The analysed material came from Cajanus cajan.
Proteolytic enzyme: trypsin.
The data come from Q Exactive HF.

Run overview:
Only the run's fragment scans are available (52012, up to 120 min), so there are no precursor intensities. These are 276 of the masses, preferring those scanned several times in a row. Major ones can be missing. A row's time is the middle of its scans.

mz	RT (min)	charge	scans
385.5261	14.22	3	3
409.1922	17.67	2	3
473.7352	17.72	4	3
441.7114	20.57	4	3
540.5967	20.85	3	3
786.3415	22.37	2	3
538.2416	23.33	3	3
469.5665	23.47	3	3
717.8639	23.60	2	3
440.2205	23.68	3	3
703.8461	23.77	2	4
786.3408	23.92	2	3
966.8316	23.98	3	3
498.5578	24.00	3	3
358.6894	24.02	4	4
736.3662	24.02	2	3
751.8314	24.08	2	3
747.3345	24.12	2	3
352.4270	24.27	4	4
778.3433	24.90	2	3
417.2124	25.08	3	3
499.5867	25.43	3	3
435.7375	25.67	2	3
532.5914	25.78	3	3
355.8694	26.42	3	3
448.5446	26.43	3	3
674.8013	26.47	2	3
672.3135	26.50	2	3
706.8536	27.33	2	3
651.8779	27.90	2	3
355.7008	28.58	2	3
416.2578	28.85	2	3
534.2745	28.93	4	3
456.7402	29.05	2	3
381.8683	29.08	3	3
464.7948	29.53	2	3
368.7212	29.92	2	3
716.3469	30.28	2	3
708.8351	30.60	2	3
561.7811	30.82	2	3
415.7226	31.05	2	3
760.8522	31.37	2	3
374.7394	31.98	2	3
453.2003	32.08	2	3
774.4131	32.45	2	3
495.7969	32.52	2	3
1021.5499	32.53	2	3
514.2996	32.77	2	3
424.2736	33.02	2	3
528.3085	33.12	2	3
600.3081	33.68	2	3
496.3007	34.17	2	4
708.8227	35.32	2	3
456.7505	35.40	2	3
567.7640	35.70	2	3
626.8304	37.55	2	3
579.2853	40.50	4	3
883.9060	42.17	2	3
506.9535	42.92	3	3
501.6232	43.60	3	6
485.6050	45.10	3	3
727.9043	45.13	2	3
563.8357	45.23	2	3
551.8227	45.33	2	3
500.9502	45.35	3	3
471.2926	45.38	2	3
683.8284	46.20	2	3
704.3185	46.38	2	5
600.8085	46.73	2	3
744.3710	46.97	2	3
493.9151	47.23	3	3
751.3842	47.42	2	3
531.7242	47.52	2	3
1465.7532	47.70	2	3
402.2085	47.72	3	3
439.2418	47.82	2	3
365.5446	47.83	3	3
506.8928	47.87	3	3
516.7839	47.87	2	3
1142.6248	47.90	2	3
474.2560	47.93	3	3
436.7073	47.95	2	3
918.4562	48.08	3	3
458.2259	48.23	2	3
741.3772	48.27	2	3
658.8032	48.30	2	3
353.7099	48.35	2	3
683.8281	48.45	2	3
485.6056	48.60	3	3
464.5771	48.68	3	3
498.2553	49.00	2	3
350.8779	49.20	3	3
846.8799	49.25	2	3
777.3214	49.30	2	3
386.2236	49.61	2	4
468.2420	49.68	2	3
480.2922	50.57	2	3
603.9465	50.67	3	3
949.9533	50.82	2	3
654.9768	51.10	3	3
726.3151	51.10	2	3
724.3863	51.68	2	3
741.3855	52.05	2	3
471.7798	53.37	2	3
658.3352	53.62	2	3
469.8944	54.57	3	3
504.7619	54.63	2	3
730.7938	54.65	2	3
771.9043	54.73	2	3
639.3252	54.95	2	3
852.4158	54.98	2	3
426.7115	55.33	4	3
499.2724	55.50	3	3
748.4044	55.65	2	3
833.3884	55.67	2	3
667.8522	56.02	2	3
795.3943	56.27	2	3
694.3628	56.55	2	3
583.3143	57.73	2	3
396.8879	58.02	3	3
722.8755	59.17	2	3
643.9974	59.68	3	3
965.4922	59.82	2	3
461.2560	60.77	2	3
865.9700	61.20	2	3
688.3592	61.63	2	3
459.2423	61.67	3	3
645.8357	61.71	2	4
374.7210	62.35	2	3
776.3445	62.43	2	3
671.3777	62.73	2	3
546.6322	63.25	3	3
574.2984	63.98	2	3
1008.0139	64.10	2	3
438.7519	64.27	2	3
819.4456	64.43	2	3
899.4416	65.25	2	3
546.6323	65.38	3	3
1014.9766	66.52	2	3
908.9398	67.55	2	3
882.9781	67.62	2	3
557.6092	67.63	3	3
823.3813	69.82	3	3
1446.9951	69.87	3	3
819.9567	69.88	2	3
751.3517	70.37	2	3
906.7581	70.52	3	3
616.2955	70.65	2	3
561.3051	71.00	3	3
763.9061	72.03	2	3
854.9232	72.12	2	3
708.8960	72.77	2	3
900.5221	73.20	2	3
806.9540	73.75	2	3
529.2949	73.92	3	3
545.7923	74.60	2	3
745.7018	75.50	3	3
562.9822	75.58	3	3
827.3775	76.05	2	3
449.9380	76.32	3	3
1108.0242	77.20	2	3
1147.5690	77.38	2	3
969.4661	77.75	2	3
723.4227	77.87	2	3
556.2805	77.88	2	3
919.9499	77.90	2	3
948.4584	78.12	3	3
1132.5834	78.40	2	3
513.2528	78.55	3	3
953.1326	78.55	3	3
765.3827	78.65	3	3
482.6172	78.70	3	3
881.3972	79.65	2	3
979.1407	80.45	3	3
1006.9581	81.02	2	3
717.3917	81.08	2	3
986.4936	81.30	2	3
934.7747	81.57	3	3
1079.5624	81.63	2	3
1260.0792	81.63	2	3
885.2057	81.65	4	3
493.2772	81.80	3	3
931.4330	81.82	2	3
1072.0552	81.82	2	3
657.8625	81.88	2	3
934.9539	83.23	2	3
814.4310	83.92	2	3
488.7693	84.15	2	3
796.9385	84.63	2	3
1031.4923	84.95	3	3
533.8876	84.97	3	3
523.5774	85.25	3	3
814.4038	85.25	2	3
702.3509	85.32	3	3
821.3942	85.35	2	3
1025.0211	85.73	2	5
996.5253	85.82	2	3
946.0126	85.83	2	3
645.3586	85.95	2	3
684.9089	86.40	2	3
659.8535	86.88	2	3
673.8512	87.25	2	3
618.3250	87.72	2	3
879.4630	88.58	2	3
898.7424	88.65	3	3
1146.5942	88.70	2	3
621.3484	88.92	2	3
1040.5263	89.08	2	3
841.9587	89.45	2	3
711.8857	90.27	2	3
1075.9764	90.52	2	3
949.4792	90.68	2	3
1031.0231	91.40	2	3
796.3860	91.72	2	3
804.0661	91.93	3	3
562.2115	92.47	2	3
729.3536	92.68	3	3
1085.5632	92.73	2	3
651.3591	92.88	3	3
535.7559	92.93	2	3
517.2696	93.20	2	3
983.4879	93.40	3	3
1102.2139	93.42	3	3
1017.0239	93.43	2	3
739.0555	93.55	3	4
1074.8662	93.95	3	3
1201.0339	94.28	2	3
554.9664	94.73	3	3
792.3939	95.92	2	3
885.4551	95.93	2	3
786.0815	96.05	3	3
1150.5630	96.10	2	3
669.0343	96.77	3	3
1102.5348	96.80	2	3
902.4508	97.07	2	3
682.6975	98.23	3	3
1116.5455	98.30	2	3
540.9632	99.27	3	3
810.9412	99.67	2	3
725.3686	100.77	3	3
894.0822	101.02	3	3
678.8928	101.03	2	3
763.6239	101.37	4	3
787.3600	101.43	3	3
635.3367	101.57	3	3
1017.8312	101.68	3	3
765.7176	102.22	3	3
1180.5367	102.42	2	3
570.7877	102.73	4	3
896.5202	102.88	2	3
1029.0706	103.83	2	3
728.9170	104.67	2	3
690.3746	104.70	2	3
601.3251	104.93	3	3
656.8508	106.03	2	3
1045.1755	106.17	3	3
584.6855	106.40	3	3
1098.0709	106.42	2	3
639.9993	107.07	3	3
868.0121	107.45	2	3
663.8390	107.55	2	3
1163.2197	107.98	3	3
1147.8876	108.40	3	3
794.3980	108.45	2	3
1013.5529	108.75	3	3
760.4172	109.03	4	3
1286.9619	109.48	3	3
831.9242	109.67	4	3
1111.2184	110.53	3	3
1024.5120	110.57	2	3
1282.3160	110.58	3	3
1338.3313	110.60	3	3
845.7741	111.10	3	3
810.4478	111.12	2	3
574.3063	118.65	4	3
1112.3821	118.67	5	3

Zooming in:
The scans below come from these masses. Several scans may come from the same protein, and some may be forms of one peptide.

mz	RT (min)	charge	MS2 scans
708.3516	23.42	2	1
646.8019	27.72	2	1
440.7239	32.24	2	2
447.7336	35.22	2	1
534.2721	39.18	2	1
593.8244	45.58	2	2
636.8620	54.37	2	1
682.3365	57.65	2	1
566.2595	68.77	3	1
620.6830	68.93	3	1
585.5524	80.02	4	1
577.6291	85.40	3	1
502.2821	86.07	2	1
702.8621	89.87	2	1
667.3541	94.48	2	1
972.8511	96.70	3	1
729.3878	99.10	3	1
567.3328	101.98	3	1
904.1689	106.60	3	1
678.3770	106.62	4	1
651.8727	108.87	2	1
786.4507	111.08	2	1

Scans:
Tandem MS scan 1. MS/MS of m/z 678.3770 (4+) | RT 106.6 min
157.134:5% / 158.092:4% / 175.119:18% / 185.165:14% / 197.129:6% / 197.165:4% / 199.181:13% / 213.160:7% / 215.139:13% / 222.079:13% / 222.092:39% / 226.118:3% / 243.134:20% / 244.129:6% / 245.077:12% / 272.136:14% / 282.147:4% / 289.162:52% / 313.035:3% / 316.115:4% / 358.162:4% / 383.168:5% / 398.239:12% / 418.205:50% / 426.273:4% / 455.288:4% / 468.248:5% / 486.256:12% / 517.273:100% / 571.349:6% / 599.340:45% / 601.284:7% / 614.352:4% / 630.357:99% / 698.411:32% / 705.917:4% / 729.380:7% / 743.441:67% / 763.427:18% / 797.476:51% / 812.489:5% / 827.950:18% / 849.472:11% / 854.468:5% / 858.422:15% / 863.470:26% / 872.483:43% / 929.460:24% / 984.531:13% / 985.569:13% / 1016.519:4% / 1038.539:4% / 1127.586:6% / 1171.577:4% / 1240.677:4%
Leading candidate: KDELIVVKPTTSVDEALEILVENR 99%
Source protein: Uncharacterized protein MJ1426 family (KK1_013133, A0A151TIG5)
Annotated peaks: 175.119: y1, 289.162: y2, 418.205: y3, 517.273: y4, 630.357: y5, 743.441: y6, 872.483: y7, 985.569: y8, 244.129: b2, 486.256: b4, 599.340: b5, 698.411: b6, 797.476: b7, 705.917: b13 2+, 763.427: b14 2+, 827.950: b15 2+, 863.470: b16 2+, 984.531: b18 2+, 158.092: y1-NH3, 272.136: y2-NH3, 854.468: y7-H2O, 226.118: b2-H2O, 468.248: b4-H2O, 571.349: a5, 185.165: internal-IV-CO, 213.160: internal-IV, 215.139: internal-EL-CO, 243.134: internal-EL, 245.077: internal-DE, 316.115: internal-DEA, 358.162: internal-DEL, 426.273: internal-VKPT, 455.288: internal-ELIV, 601.284: internal-PTTSVD

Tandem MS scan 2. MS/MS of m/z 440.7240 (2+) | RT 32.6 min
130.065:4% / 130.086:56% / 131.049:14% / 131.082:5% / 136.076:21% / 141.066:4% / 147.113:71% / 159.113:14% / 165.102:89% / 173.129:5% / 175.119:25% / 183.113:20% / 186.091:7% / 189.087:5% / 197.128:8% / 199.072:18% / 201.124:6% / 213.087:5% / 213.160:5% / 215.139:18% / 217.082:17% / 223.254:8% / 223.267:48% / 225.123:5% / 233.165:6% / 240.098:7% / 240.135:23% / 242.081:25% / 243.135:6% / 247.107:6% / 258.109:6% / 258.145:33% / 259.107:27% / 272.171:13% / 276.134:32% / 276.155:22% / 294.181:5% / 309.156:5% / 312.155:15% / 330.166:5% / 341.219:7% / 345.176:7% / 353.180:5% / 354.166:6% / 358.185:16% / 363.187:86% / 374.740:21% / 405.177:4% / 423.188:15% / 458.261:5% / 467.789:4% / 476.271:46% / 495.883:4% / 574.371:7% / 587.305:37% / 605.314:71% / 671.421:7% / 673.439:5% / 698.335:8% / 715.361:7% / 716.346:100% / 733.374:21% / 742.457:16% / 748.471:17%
Leading candidate: FQELSEK 99%
Source protein: Thioredoxin domain-containing protein (KK1_018768, A0A151TAU5)
Annotated peaks: 147.113: y1, 276.155: y2, 363.187: y3, 476.271: y4, 605.314: y5, 733.374: y6, 276.134: b2, 405.177: b3, 130.086: y1-NH3, 258.145: y2-H2O, 345.176: y3-H2O, 458.261: y4-H2O, 587.305: y5-H2O, 715.361: y6-H2O, 716.346: y6-NH3, 358.185: y6-H2O 2+, 259.107: b2-NH3, 173.129: internal-LS-CO, 183.113: internal-LS-H2O, 189.087: internal-SE-CO, 199.072: internal-SE-H2O, 201.124: internal-LS, 215.139: internal-EL-CO, 217.082: internal-SE, 225.123: internal-EL-H2O, 240.098: internal-QE-H2O, 243.135: internal-EL, 258.109: internal-QE, 312.155: internal-ELS-H2O, 330.166: internal-ELS

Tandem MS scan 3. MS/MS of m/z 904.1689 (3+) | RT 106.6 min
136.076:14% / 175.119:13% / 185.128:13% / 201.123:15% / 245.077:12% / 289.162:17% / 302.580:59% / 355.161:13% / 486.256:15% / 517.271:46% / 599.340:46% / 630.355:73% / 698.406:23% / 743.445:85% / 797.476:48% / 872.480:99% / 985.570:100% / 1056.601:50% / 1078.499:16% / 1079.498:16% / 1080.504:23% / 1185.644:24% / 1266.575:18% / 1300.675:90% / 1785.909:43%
Same neutral mass as scan 1, at another charge and at about the same time. Recurring here: that scan's b7, y1, y2, y4, y5, y6, y7 and y8.
Leading candidate: KDELIVVKPTTSVDEALEILVENR 99%
Source protein: Uncharacterized protein MJ1426 family (KK1_013133, A0A151TIG5)
Annotated peaks: 175.119: y1, 289.162: y2, 517.271: y4, 630.355: y5, 743.445: y6, 872.480: y7, 985.570: y8, 1056.601: y9, 1185.644: y10, 1300.675: y11, 1785.909: y16, 486.256: b4, 599.340: b5, 698.406: b6, 797.476: b7, 355.161: b3-H2O, 185.128: internal-AL, 245.077: internal-DE

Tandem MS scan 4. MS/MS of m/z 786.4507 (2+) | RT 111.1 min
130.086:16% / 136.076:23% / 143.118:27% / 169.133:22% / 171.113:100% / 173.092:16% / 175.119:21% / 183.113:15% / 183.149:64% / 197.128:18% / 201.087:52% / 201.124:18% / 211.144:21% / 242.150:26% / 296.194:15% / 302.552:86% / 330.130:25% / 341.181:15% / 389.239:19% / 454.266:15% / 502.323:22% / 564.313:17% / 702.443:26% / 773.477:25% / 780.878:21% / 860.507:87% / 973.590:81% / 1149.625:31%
Leading candidate: VAAEEVLSALSIIEK 99%
Source protein: Microbial collagenase (KK1_015954, A0A151T351)
Annotated peaks: 389.239: y3, 502.323: y4, 702.443: y6, 773.477: y7, 860.507: y8, 973.590: y9, 171.113: b2, 242.150: b3, 130.086: y1-NH3, 143.118: a2, 173.092: internal-AE-CO, 183.113: internal-LS-H2O, 201.087: internal-AE, 201.124: internal-LS, 330.130: internal-AEE

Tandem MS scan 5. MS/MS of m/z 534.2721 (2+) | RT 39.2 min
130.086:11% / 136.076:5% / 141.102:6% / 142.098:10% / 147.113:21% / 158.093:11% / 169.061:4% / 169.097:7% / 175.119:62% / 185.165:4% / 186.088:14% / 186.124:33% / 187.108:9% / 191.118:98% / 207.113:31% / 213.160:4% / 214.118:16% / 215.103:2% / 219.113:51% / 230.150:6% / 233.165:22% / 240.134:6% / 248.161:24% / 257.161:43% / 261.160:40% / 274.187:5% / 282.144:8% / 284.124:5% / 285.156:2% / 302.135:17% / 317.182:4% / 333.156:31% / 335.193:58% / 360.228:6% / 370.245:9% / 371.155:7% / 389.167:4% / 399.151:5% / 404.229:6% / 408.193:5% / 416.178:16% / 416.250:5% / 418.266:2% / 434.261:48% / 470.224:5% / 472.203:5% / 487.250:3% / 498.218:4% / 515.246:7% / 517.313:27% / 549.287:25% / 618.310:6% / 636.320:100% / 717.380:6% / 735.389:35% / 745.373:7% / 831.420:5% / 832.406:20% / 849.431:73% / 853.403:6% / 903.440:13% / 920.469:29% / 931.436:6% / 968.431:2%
Leading candidate: FANVSDVSTK 99%
Source protein: Methyltransferase type 11 domain-containing protein (KK1_021743, A0A151TM53)
Annotated peaks: 147.113: y1, 248.161: y2, 335.193: y3, 434.261: y4, 549.287: y5, 636.320: y6, 735.389: y7, 849.431: y8, 920.469: y9, 219.113: b2, 333.156: b3, 130.086: y1-NH3, 230.150: y2-H2O, 317.182: y3-H2O, 416.250: y4-H2O, 618.310: y6-H2O, 717.380: y7-H2O, 831.420: y8-H2O, 832.406: y8-NH3, 903.440: y9-NH3, 191.118: a2, 158.093: internal-AN-CO, 169.097: internal-VS-H2O, 186.088: internal-AN, 186.124: internal-NV-CO, 187.108: internal-VS, 214.118: internal-NV, 215.103: internal-DV, 284.124: internal-VSD-H2O, 285.156: internal-ANV, 302.135: internal-VSD, 389.167: internal-SDVS, 416.178: internal-NVSD

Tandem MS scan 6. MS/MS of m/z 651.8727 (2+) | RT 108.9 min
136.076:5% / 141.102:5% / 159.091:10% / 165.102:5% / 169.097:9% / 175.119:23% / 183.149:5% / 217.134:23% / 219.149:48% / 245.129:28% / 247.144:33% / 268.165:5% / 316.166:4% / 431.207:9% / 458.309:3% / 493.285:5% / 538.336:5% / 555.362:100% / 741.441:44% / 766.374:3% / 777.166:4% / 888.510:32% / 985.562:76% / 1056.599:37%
Leading candidate: FVAPFWPAVIR 99%
Source protein: Methyltransferase type 11 domain-containing protein (KK1_021743, A0A151TM53)
Annotated peaks: 175.119: y1, 458.309: y4, 555.362: y5, 741.441: y6, 888.510: y7, 985.562: y8, 493.285: y8 2+, 1056.599: y9, 247.144: b2, 538.336: y5-NH3, 219.149: a2, 141.102: internal-AP-CO, 169.097: internal-AP, 217.134: internal-PF-CO, 245.129: internal-PF, 268.165: internal-VAP, 316.166: internal-APF, 431.207: internal-PFW, 159.091: imm(W)

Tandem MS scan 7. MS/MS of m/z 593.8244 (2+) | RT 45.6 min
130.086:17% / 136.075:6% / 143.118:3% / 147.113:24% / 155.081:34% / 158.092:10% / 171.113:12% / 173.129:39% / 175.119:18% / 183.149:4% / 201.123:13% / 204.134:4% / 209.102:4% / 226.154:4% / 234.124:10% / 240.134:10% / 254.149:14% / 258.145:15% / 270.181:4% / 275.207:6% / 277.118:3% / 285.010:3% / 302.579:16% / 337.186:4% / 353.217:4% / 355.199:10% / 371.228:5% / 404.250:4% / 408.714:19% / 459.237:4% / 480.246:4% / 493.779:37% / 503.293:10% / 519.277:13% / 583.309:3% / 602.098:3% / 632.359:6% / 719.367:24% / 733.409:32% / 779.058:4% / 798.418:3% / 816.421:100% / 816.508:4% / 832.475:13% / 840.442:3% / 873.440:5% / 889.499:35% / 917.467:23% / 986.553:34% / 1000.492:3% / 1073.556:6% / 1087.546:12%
Leading candidate: LGVTPSESQIR 99%
Source protein: Phytochrome (KK1_010959, A0A151TXB0)
Annotated peaks: 175.119: y1, 503.293: y4, 719.367: y6, 816.421: y7, 408.714: y7 2+, 917.467: y8, 459.237: y8 2+, 1073.556: y10, 171.113: b2, 270.181: b3, 371.228: b4, 158.092: y1-NH3, 353.217: b4-H2O, 143.118: a2, 240.134: internal-GVT-H2O, 258.145: internal-GVT, 355.199: internal-GVTP

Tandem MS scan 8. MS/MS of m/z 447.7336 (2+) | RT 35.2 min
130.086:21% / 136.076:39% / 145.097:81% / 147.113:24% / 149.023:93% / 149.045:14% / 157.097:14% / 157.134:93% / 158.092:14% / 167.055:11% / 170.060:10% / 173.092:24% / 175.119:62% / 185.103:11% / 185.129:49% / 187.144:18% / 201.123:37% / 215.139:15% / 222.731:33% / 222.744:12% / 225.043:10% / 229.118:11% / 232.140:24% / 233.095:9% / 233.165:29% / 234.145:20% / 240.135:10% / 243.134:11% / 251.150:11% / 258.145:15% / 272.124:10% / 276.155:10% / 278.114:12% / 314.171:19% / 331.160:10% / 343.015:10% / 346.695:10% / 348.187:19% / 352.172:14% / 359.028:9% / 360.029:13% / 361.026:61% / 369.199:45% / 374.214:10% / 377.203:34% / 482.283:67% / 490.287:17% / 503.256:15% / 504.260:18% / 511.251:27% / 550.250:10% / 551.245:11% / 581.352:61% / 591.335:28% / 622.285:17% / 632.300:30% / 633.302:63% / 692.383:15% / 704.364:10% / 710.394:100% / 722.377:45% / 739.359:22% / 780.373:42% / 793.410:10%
Leading candidate: no confident match
Some peaks fit a peptide that may have been co-isolated: ALEVIHGR (2+), giving 175.119: y1, 185.129: b2, 232.140: y2, 314.171: b3, 369.199: y3, 482.283: y4, 581.352: y5, 710.394: y6

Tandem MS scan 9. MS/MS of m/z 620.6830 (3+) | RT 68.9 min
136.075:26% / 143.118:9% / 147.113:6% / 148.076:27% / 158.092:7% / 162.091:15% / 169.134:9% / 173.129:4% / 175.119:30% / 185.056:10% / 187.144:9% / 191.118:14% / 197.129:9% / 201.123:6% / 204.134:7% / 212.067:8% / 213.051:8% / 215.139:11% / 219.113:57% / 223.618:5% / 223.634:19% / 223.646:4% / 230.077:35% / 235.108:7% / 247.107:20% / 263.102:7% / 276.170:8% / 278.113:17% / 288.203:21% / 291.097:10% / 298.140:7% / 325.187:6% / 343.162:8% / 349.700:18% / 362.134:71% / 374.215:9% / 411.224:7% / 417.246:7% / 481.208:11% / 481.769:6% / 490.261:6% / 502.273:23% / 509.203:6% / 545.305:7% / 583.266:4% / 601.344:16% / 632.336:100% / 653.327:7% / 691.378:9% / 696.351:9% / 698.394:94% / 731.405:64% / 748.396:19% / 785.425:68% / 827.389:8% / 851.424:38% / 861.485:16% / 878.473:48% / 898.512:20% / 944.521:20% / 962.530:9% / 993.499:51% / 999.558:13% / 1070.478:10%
Leading candidate: KFGATSVGITLSPVQAQR 99%
Source protein: Methyltransferase type 11 domain-containing protein (KK1_021743, A0A151TM53)
Annotated peaks: 175.119: y1, 374.215: y3, 502.273: y4, 601.344: y5, 698.394: y6, 349.700: y6 2+, 785.425: y7, 898.512: y8, 999.558: y9, 276.170: b2, 691.378: b7, 748.396: b8, 861.485: b9, 962.530: b10, 481.769: b10 2+, 158.092: y1-NH3, 944.521: b10-H2O, 325.187: internal-PVQ

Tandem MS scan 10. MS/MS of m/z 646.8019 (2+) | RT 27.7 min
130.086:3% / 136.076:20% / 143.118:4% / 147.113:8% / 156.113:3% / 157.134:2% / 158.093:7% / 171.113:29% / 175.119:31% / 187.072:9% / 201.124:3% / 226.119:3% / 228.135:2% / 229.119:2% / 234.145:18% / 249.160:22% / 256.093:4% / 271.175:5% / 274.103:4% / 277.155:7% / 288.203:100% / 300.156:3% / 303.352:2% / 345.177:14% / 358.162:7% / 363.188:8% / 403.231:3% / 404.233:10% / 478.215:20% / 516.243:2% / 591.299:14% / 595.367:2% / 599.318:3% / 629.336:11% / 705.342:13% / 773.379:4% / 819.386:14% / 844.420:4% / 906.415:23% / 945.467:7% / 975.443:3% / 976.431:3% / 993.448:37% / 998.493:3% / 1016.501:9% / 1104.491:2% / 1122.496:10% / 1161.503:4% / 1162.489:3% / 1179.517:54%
Leading candidate: IGESSNNLDESK 99%
Source protein: Acetyl-coenzyme A carboxylase carboxyl transferase subunit beta, chloroplastic (accD, A0A1D8DC13)
Annotated peaks: 147.113: y1, 234.145: y2, 363.188: y3, 478.215: y4, 591.299: y5, 705.342: y6, 819.386: y7, 906.415: y8, 993.448: y9, 1122.496: y10, 1179.517: y11, 171.113: b2, 300.156: b3, 130.086: y1-NH3, 345.177: y3-H2O, 975.443: y9-H2O, 976.431: y9-NH3, 1104.491: y10-H2O, 1161.503: y11-H2O, 1162.489: y11-NH3, 143.118: a2, 187.072: internal-GE, 201.124: internal-LD-CO, 228.135: internal-NL, 229.119: internal-LD, 256.093: internal-GES-H2O, 274.103: internal-GES, 358.162: internal-LDE

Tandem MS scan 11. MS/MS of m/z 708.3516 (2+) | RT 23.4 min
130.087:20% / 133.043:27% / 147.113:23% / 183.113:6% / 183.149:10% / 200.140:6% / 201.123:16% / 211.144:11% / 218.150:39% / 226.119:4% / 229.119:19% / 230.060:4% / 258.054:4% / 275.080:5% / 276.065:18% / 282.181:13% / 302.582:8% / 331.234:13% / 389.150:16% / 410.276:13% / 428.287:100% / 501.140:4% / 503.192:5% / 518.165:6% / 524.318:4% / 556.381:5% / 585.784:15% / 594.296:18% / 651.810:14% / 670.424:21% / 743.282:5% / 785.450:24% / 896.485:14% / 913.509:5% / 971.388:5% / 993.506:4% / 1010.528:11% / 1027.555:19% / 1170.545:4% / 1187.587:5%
Leading candidate: LDC(+57.02)NQDNKPLAK 99%
Source protein: Thioredoxin domain-containing protein (KK1_018768, A0A151TAU5)
Annotated peaks: 147.113: y1, 218.150: y2, 331.234: y3, 428.287: y4, 556.381: y5, 670.424: y6, 785.450: y7, 913.509: y8, 1027.555: y9, 1187.587: y10, 594.296: y10 2+, 651.810: y11 2+, 229.119: b2, 389.150: b3, 503.192: b4, 130.087: y1-NH3, 200.140: y2-H2O, 410.276: y4-H2O, 896.485: y8-NH3, 1010.528: y9-NH3, 585.784: y10-NH3 2+, 971.388: b8-NH3, 201.123: a2, 183.149: internal-PL-CO, 211.144: internal-PL, 275.080: internal-C(+57.02)N, 276.065: internal-DC(+57.02), 282.181: internal-PLA, 518.165: internal-DC(+57.02)NQ, 133.043: imm(C(cam))

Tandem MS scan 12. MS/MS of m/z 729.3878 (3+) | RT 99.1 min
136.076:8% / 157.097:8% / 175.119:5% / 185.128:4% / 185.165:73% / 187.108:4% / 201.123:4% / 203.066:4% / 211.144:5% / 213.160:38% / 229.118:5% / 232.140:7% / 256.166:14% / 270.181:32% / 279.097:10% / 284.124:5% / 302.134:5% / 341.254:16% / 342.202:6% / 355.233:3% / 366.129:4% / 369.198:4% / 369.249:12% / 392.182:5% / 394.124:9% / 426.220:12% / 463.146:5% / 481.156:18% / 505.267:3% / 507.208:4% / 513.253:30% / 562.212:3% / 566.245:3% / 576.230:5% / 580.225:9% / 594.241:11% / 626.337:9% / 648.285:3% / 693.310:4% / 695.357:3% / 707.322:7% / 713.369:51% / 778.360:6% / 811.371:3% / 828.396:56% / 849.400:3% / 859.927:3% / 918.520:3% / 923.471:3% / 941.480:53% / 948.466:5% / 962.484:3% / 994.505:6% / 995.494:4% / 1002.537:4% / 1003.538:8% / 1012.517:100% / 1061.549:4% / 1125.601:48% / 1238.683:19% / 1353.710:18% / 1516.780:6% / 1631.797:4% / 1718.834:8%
Leading candidate: LVGVVSDYDLLALDSISGHGR 99%
Source protein: Uncharacterized protein MJ1426 family (KK1_013133, A0A151TIG5)
Annotated peaks: 175.119: y1, 232.140: y2, 369.198: y3, 426.220: y4, 513.253: y5, 626.337: y6, 713.369: y7, 828.396: y8, 941.480: y9, 1012.517: y10, 1125.601: y11, 1238.683: y12, 1353.710: y13, 1516.780: y14, 1631.797: y15, 1718.834: y16, 859.927: y16 2+, 213.160: b2, 270.181: b3, 369.249: b4, 948.466: b9, 1061.549: b10, 695.357: y7-H2O, 811.371: y8-NH3, 923.471: y9-H2O, 994.505: y10-H2O, 995.494: y10-NH3, 185.165: a2, 341.254: a4, 157.097: internal-VG, 185.128: internal-LA, 187.108: internal-VS, 201.123: internal-SI, 203.066: internal-SD, 229.118: internal-DL, 256.166: internal-VGV, 279.097: internal-DY, 284.124: internal-VSD-H2O, 302.134: internal-VSD, 342.202: internal-DLL, 355.233: internal-VGVV, 366.129: internal-SDY, 392.182: internal-YDL, 394.124: internal-DYD, 481.156: internal-SDYD, 505.267: internal-YDLL, 507.208: internal-DYDL, 136.076: imm(Y)

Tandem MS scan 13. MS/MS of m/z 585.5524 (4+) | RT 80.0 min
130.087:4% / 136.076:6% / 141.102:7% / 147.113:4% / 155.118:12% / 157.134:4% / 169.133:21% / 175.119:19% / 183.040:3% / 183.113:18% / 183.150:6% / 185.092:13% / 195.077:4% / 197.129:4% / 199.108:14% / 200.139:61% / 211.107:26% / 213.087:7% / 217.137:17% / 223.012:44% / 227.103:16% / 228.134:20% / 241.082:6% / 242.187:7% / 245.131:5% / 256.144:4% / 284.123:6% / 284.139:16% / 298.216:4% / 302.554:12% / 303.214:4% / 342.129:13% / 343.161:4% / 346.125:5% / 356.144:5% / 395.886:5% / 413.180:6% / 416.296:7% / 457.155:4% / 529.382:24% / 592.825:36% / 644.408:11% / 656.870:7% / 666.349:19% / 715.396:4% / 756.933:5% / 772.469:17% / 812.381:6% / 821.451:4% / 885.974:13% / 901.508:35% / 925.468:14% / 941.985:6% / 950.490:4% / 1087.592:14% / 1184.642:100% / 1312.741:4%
Leading candidate: NLDPEEESLKPWEQDLLKR 99%
Source protein: Methyltransferase type 11 domain-containing protein (KK1_021743, A0A151TM53)
Annotated peaks: 175.119: y1, 303.214: y2, 416.296: y3, 529.382: y4, 644.408: y5, 772.469: y6, 901.508: y7, 1087.592: y8, 1184.642: y9, 592.825: y9 2+, 1312.741: y10, 656.870: y10 2+, 756.933: y12 2+, 821.451: y13 2+, 885.974: y14 2+, 950.490: y15 2+, 666.349: y16 3+, 228.134: b2, 343.161: b3, 941.985: y15-NH3 2+, 211.107: b2-NH3, 200.139: a2, 185.092: internal-DP-CO, 199.108: internal-PE-CO, 213.087: internal-DP, 227.103: internal-PE, 242.187: internal-LK, 256.144: internal-PW-CO, 284.139: internal-PW, 342.129: internal-DPE, 346.125: internal-EES, 356.144: internal-PEE, 413.180: internal-PWE

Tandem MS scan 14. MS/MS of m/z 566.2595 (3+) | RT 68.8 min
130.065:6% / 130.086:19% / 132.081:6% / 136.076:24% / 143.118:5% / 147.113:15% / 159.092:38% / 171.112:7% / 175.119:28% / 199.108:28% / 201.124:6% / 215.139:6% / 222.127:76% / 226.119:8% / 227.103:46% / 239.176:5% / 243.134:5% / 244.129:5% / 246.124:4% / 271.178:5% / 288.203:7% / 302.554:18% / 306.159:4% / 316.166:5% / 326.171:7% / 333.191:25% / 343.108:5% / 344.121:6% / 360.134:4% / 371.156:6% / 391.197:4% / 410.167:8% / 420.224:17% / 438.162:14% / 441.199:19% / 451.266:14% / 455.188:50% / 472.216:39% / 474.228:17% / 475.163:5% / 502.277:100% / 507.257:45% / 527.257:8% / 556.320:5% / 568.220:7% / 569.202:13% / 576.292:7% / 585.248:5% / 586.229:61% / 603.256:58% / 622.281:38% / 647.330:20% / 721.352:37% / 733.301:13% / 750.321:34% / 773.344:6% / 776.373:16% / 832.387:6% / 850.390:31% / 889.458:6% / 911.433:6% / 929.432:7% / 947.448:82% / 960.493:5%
Leading candidate: KDNNMFPEVDSSWK 99%
Source protein: Uncharacterized protein MJ1426 family (KK1_013133, A0A151TIG5)
Annotated peaks: 147.113: y1, 333.191: y2, 420.224: y3, 507.257: y4, 622.281: y5, 721.352: y6, 850.390: y7, 947.448: y8, 474.228: y8 2+, 244.129: b2, 472.216: b4, 603.256: b5, 750.321: b6, 130.086: y1-NH3, 316.166: y2-NH3, 832.387: y7-H2O, 929.432: y8-H2O, 226.119: b2-H2O, 227.103: b2-NH3, 455.188: b4-NH3, 585.248: b5-H2O, 586.229: b5-NH3, 733.301: b6-NH3, 326.171: internal-PEV, 344.121: internal-DNN, 360.134: internal-NNM, 441.199: internal-PEVD, 475.163: internal-DNNM, 159.092: imm(W)

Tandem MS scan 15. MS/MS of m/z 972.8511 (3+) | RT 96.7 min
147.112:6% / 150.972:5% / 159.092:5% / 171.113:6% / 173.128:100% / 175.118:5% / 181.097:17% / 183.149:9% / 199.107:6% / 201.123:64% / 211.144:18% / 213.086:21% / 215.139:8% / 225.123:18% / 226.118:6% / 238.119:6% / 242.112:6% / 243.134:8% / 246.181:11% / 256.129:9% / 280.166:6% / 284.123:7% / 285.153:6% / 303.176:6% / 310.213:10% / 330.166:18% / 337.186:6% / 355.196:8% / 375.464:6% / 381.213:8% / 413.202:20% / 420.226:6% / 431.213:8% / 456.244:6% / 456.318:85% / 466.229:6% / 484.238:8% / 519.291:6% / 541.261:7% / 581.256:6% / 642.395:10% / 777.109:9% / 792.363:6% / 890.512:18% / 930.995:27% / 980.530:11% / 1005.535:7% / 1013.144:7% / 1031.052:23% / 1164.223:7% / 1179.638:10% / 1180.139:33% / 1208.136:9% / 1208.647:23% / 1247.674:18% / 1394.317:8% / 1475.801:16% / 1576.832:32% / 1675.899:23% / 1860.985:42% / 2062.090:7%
Leading candidate: SLETAGPTVTVGQVTEVNKDTFWPIVK 99%
Source protein: Thioredoxin domain-containing protein (KK1_018768, A0A151TAU5)
Annotated peaks: 147.112: y1, 246.181: y2, 456.318: y4, 642.395: y5, 890.512: y7, 1005.535: y8, 1247.674: y10, 1576.832: y13, 1675.899: y14, 1860.985: y16, 930.995: y16 2+, 980.530: y17 2+, 1031.052: y18 2+, 1179.638: y21 2+, 201.123: b2, 330.166: b3, 431.213: b4, 413.202: b4-H2O, 484.238: b5-H2O, 541.261: b6-H2O, 173.128: a2, 171.113: internal-PT-CO, 181.097: internal-PT-H2O, 183.149: internal-PI-CO, 199.107: internal-PT, 211.144: internal-PI, 215.139: internal-LE-CO, 225.123: internal-LE-H2O, 226.118: internal-AGP, 238.119: internal-GPT-H2O, 243.134: internal-LE, 256.129: internal-GPT, 285.153: internal-VGQ, 310.213: internal-PIV, 355.196: internal-GPTV, 159.092: imm(W)

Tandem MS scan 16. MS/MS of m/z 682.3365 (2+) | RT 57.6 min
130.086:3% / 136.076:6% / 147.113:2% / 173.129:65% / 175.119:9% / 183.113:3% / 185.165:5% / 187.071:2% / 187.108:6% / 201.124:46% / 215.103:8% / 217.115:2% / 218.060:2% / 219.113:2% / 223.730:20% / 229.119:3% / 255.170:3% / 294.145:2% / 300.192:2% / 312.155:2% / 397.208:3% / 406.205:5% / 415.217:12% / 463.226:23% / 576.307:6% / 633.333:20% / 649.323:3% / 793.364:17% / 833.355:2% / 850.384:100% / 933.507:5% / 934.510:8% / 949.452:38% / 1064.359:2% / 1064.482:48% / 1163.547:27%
Leading candidate: SIVDVGC(+57.02)GIGGSSR 99%
Source protein: Methyltransferase type 11 domain-containing protein (KK1_021743, A0A151TM53)
Annotated peaks: 175.119: y1, 406.205: y4, 463.226: y5, 576.307: y6, 633.333: y7, 793.364: y8, 850.384: y9, 949.452: y10, 1064.482: y11, 1163.547: y12, 201.124: b2, 300.192: b3, 415.217: b4, 833.355: y9-NH3, 183.113: b2-H2O, 397.208: b4-H2O, 173.129: a2, 187.108: internal-VD-CO, 215.103: internal-VD, 218.060: internal-GC(+57.02)

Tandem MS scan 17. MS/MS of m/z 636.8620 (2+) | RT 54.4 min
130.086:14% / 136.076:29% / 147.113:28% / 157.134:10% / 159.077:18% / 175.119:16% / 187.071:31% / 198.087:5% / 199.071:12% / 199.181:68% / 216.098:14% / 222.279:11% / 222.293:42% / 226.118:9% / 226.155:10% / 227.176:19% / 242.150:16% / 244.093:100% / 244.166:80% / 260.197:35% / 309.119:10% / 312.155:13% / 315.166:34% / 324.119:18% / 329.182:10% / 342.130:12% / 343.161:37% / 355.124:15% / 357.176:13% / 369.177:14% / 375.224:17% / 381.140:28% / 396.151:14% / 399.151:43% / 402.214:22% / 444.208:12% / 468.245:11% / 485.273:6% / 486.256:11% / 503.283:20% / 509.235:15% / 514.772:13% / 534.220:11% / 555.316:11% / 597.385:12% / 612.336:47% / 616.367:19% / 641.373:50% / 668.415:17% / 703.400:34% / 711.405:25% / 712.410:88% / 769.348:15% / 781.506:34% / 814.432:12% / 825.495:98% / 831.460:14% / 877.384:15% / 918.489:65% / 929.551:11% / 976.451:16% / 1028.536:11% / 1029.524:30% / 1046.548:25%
Leading candidate: LLQSQSLQDIK 99%
Source protein: Methyltransferase type 11 domain-containing protein (KK1_021743, A0A151TM53)
Annotated peaks: 147.113: y1, 260.197: y2, 375.224: y3, 503.283: y4, 616.367: y5, 703.400: y6, 831.460: y7, 918.489: y8, 1046.548: y9, 227.176: b2, 130.086: y1-NH3, 485.273: y4-H2O, 486.256: y4-NH3, 814.432: y7-NH3, 1028.536: y9-H2O, 1029.524: y9-NH3, 514.772: y9-H2O 2+, 199.181: a2, 329.182: internal-LQS, 357.176: internal-LQD, 444.208: internal-SLQD

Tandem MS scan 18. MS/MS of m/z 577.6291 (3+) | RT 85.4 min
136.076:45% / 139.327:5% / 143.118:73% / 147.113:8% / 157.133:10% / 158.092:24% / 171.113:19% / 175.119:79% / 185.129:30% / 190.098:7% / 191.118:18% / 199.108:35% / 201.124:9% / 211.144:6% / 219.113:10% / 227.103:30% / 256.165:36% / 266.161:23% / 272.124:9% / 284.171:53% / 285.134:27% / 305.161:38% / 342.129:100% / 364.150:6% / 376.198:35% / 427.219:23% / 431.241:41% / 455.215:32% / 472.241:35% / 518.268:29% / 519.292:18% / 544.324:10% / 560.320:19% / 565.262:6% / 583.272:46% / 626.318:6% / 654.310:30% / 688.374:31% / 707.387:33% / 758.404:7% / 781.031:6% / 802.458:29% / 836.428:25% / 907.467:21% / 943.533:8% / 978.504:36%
Leading candidate: AVPEDLQAAEYLFHK 99%
Source protein: Acetyl-coenzyme A carboxylase carboxyl transferase subunit beta, chloroplastic (accD, A0A1D8DC13)
Annotated peaks: 147.113: y1, 284.171: y2, 431.241: y3, 544.324: y4, 707.387: y5, 836.428: y6, 907.467: y7, 978.504: y8, 171.113: b2, 266.161: y2-H2O, 143.118: a2, 272.124: internal-AAE, 342.129: internal-PED, 364.150: internal-AEY, 455.215: internal-PEDL, 583.272: internal-PEDLQ, 654.310: internal-PEDLQA, 136.076: imm(Y)

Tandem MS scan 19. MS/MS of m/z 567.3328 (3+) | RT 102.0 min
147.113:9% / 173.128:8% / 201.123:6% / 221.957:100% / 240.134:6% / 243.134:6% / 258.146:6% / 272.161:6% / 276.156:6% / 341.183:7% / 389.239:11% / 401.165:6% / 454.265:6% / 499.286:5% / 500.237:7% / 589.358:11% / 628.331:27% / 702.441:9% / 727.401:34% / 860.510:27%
Relative to scan 4, this peptide measures about 128.09 Da heavier. The peaks in common include that scan's y3, y6 and y8.
Leading candidate: KVAAEEVLSALSIIEK 99%
Source protein: Microbial collagenase (KK1_015954, A0A151T351)
Annotated peaks: 147.113: y1, 276.156: y2, 389.239: y3, 589.358: y5, 702.441: y6, 860.510: y8, 499.286: b5, 628.331: b6, 727.401: b7, 258.146: y2-H2O, 173.128: internal-LS-CO, 201.123: internal-LS, 243.134: internal-IE, 272.161: internal-LSA, 401.165: internal-AAEE

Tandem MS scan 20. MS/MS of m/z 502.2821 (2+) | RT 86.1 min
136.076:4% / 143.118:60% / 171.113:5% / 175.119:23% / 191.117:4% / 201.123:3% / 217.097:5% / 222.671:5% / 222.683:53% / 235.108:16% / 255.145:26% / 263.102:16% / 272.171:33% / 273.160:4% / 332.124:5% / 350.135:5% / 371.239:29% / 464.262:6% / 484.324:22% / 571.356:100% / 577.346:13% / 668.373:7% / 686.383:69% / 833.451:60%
Leading candidate: GLFDSIVPR 99%
Source protein: Acetyl-coenzyme A carboxylase carboxyl transferase subunit beta, chloroplastic (accD, A0A1D8DC13)
Annotated peaks: 175.119: y1, 272.171: y2, 371.239: y3, 484.324: y4, 571.356: y5, 686.383: y6, 833.451: y7, 171.113: b2, 255.145: y2-NH3, 668.373: y6-H2O, 143.118: a2, 201.123: internal-SI, 235.108: internal-FD-CO, 263.102: internal-FD, 332.124: internal-FDS-H2O, 350.135: internal-FDS

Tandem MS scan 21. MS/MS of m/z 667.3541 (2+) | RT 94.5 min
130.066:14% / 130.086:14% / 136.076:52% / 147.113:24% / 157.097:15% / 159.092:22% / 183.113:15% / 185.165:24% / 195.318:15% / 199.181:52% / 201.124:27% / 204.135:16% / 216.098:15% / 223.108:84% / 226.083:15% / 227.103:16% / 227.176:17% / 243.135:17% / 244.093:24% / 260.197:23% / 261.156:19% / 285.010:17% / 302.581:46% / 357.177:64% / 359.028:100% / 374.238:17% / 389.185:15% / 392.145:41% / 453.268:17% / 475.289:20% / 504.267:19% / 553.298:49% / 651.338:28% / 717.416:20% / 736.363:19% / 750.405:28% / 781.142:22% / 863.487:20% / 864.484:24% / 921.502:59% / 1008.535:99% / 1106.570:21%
Leading candidate: LDPSGFLETLGGK 99%
Source protein: Microbial collagenase (KK1_015954, A0A151T351)
Annotated peaks: 147.113: y1, 204.135: y2, 261.156: y3, 374.238: y4, 475.289: y5, 717.416: y7, 864.484: y8, 921.502: y9, 1008.535: y10, 553.298: y11 2+, 130.086: y1-NH3, 201.124: a2, 389.185: internal-PSGF

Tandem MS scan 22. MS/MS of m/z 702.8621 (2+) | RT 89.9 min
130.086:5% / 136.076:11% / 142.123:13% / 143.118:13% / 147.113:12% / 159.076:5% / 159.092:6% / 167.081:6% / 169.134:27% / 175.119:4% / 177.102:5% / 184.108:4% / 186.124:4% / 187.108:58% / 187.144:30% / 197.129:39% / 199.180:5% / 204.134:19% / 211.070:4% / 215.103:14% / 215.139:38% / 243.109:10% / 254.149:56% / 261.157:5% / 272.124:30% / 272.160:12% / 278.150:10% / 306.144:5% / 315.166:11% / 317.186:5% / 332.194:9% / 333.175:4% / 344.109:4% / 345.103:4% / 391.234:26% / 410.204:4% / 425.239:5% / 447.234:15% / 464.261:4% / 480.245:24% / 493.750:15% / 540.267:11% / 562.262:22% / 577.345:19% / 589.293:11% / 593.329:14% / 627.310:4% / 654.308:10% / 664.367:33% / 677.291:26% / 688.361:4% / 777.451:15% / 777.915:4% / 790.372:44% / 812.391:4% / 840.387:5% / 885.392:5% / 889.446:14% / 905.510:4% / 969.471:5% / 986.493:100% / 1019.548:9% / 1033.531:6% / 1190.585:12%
Leading candidate: ITGFPVIDDNWK 99%
Source protein: Uncharacterized protein MJ1426 family (KK1_013133, A0A151TIG5)
Annotated peaks: 147.113: y1, 447.234: y3, 562.262: y4, 677.291: y5, 790.372: y6, 889.446: y7, 986.493: y8, 493.750: y8 2+, 1190.585: y10, 215.139: b2, 272.160: b3, 130.086: y1-NH3, 969.471: y8-NH3, 197.129: b2-H2O, 254.149: b3-H2O, 187.144: a2, 159.076: internal-TG, 306.144: internal-TGF, 345.103: internal-DDN, 425.239: internal-PVID, 540.267: internal-PVIDD, 654.308: internal-PVIDDN, 159.092: imm(W)

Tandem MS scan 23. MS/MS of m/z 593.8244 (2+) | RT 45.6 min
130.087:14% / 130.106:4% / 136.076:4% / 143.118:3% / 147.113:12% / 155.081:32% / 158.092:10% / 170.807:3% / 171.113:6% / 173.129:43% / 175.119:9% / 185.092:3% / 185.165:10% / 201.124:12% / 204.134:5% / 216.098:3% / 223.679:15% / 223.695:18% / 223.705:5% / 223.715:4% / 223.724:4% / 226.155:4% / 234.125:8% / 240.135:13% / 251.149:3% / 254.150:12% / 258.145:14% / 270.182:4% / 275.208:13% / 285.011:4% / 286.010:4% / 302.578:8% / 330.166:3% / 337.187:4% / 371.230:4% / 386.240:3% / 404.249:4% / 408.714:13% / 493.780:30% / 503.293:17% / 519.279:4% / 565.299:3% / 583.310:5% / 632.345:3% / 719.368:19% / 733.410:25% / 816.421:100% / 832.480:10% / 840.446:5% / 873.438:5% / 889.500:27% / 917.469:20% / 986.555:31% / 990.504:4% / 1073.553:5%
The same precursor as scan 7 and at about the same time. The peaks in common include that scan's b4, y1, y4, y6, y7, y7 2+, y8 and y10.
Leading candidate: LGVTPSESQIR 99%
Source protein: Phytochrome (KK1_010959, A0A151TXB0)
Annotated peaks: 175.119: y1, 503.293: y4, 719.368: y6, 816.421: y7, 408.714: y7 2+, 917.469: y8, 1073.553: y10, 171.113: b2, 270.182: b3, 371.230: b4, 158.092: y1-NH3, 143.118: a2, 240.135: internal-GVT-H2O, 258.145: internal-GVT

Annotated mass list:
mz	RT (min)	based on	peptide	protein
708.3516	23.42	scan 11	LDC(+57.02)NQDNKPLAK	Thioredoxin domain-containing protein (A0A151TAU5)
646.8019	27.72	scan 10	IGESSNNLDESK	accD
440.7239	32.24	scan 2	FQELSEK	Thioredoxin domain-containing protein (A0A151TAU5)
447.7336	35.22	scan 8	unassigned	-
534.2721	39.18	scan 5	FANVSDVSTK	Methyltransferase type 11 domain-containing protein (A0A151TM53)
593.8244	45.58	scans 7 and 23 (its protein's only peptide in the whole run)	LGVTPSESQIR	Phytochrome (A0A151TXB0) (rests on one peptide)
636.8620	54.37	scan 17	LLQSQSLQDIK	Methyltransferase type 11 domain-containing protein (A0A151TM53)
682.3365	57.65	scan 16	SIVDVGC(+57.02)GIGGSSR	Methyltransferase type 11 domain-containing protein (A0A151TM53)
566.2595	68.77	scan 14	KDNNMFPEVDSSWK	Uncharacterized protein MJ1426 family (A0A151TIG5)
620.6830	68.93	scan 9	KFGATSVGITLSPVQAQR	Methyltransferase type 11 domain-containing protein (A0A151TM53)
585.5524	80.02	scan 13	NLDPEEESLKPWEQDLLKR	Methyltransferase type 11 domain-containing protein (A0A151TM53)
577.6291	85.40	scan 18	AVPEDLQAAEYLFHK	accD
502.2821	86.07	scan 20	GLFDSIVPR	accD
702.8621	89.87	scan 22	ITGFPVIDDNWK	Uncharacterized protein MJ1426 family (A0A151TIG5)
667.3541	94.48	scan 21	LDPSGFLETLGGK	Microbial collagenase (A0A151T351)
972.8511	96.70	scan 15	SLETAGPTVTVGQVTEVNKDTFWPIVK	Thioredoxin domain-containing protein (A0A151TAU5)
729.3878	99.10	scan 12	LVGVVSDYDLLALDSISGHGR	Uncharacterized protein MJ1426 family (A0A151TIG5)
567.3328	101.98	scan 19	KVAAEEVLSALSIIEK	Microbial collagenase (A0A151T351)
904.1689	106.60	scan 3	KDELIVVKPTTSVDEALEILVENR	Uncharacterized protein MJ1426 family (A0A151TIG5)
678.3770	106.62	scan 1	KDELIVVKPTTSVDEALEILVENR	Uncharacterized protein MJ1426 family (A0A151TIG5)
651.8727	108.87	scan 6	FVAPFWPAVIR	Methyltransferase type 11 domain-containing protein (A0A151TM53)
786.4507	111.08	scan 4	VAAEEVLSALSIIEK	Microbial collagenase (A0A151T351)

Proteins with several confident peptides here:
- Scans 1, 3, 12, 14 and 22: 4 peptides of Uncharacterized protein MJ1426 family (KK1_013133, A0A151TIG5). These scans cover residues 4-74 of its 156 residues.
- Scans 2, 11 and 15: 3 peptides of Thioredoxin domain-containing protein (KK1_018768, A0A151TAU5). These scans cover residues 67-93, 119-125 and 134-145 of its 185 residues.
- Scans 4, 19 and 21: 3 peptides of Microbial collagenase (KK1_015954, A0A151T351). These scans cover residues 100-115 and 118-130 of its 259 residues.
- Scans 5, 6, 9, 13, 16 and 17: 6 peptides of Methyltransferase type 11 domain-containing protein (KK1_021743, A0A151TM53). These scans cover residues 31-40, 44-57, 62-79, 151-169, 188-198 and 205-215 of its 263 residues.
- Scans 10, 18 and 20: 3 peptides of Acetyl-coenzyme A carboxylase carboxyl transferase subunit beta, chloroplastic (accD, A0A1D8DC13). These scans cover residues 170-181 and 405-428 of its 450 residues.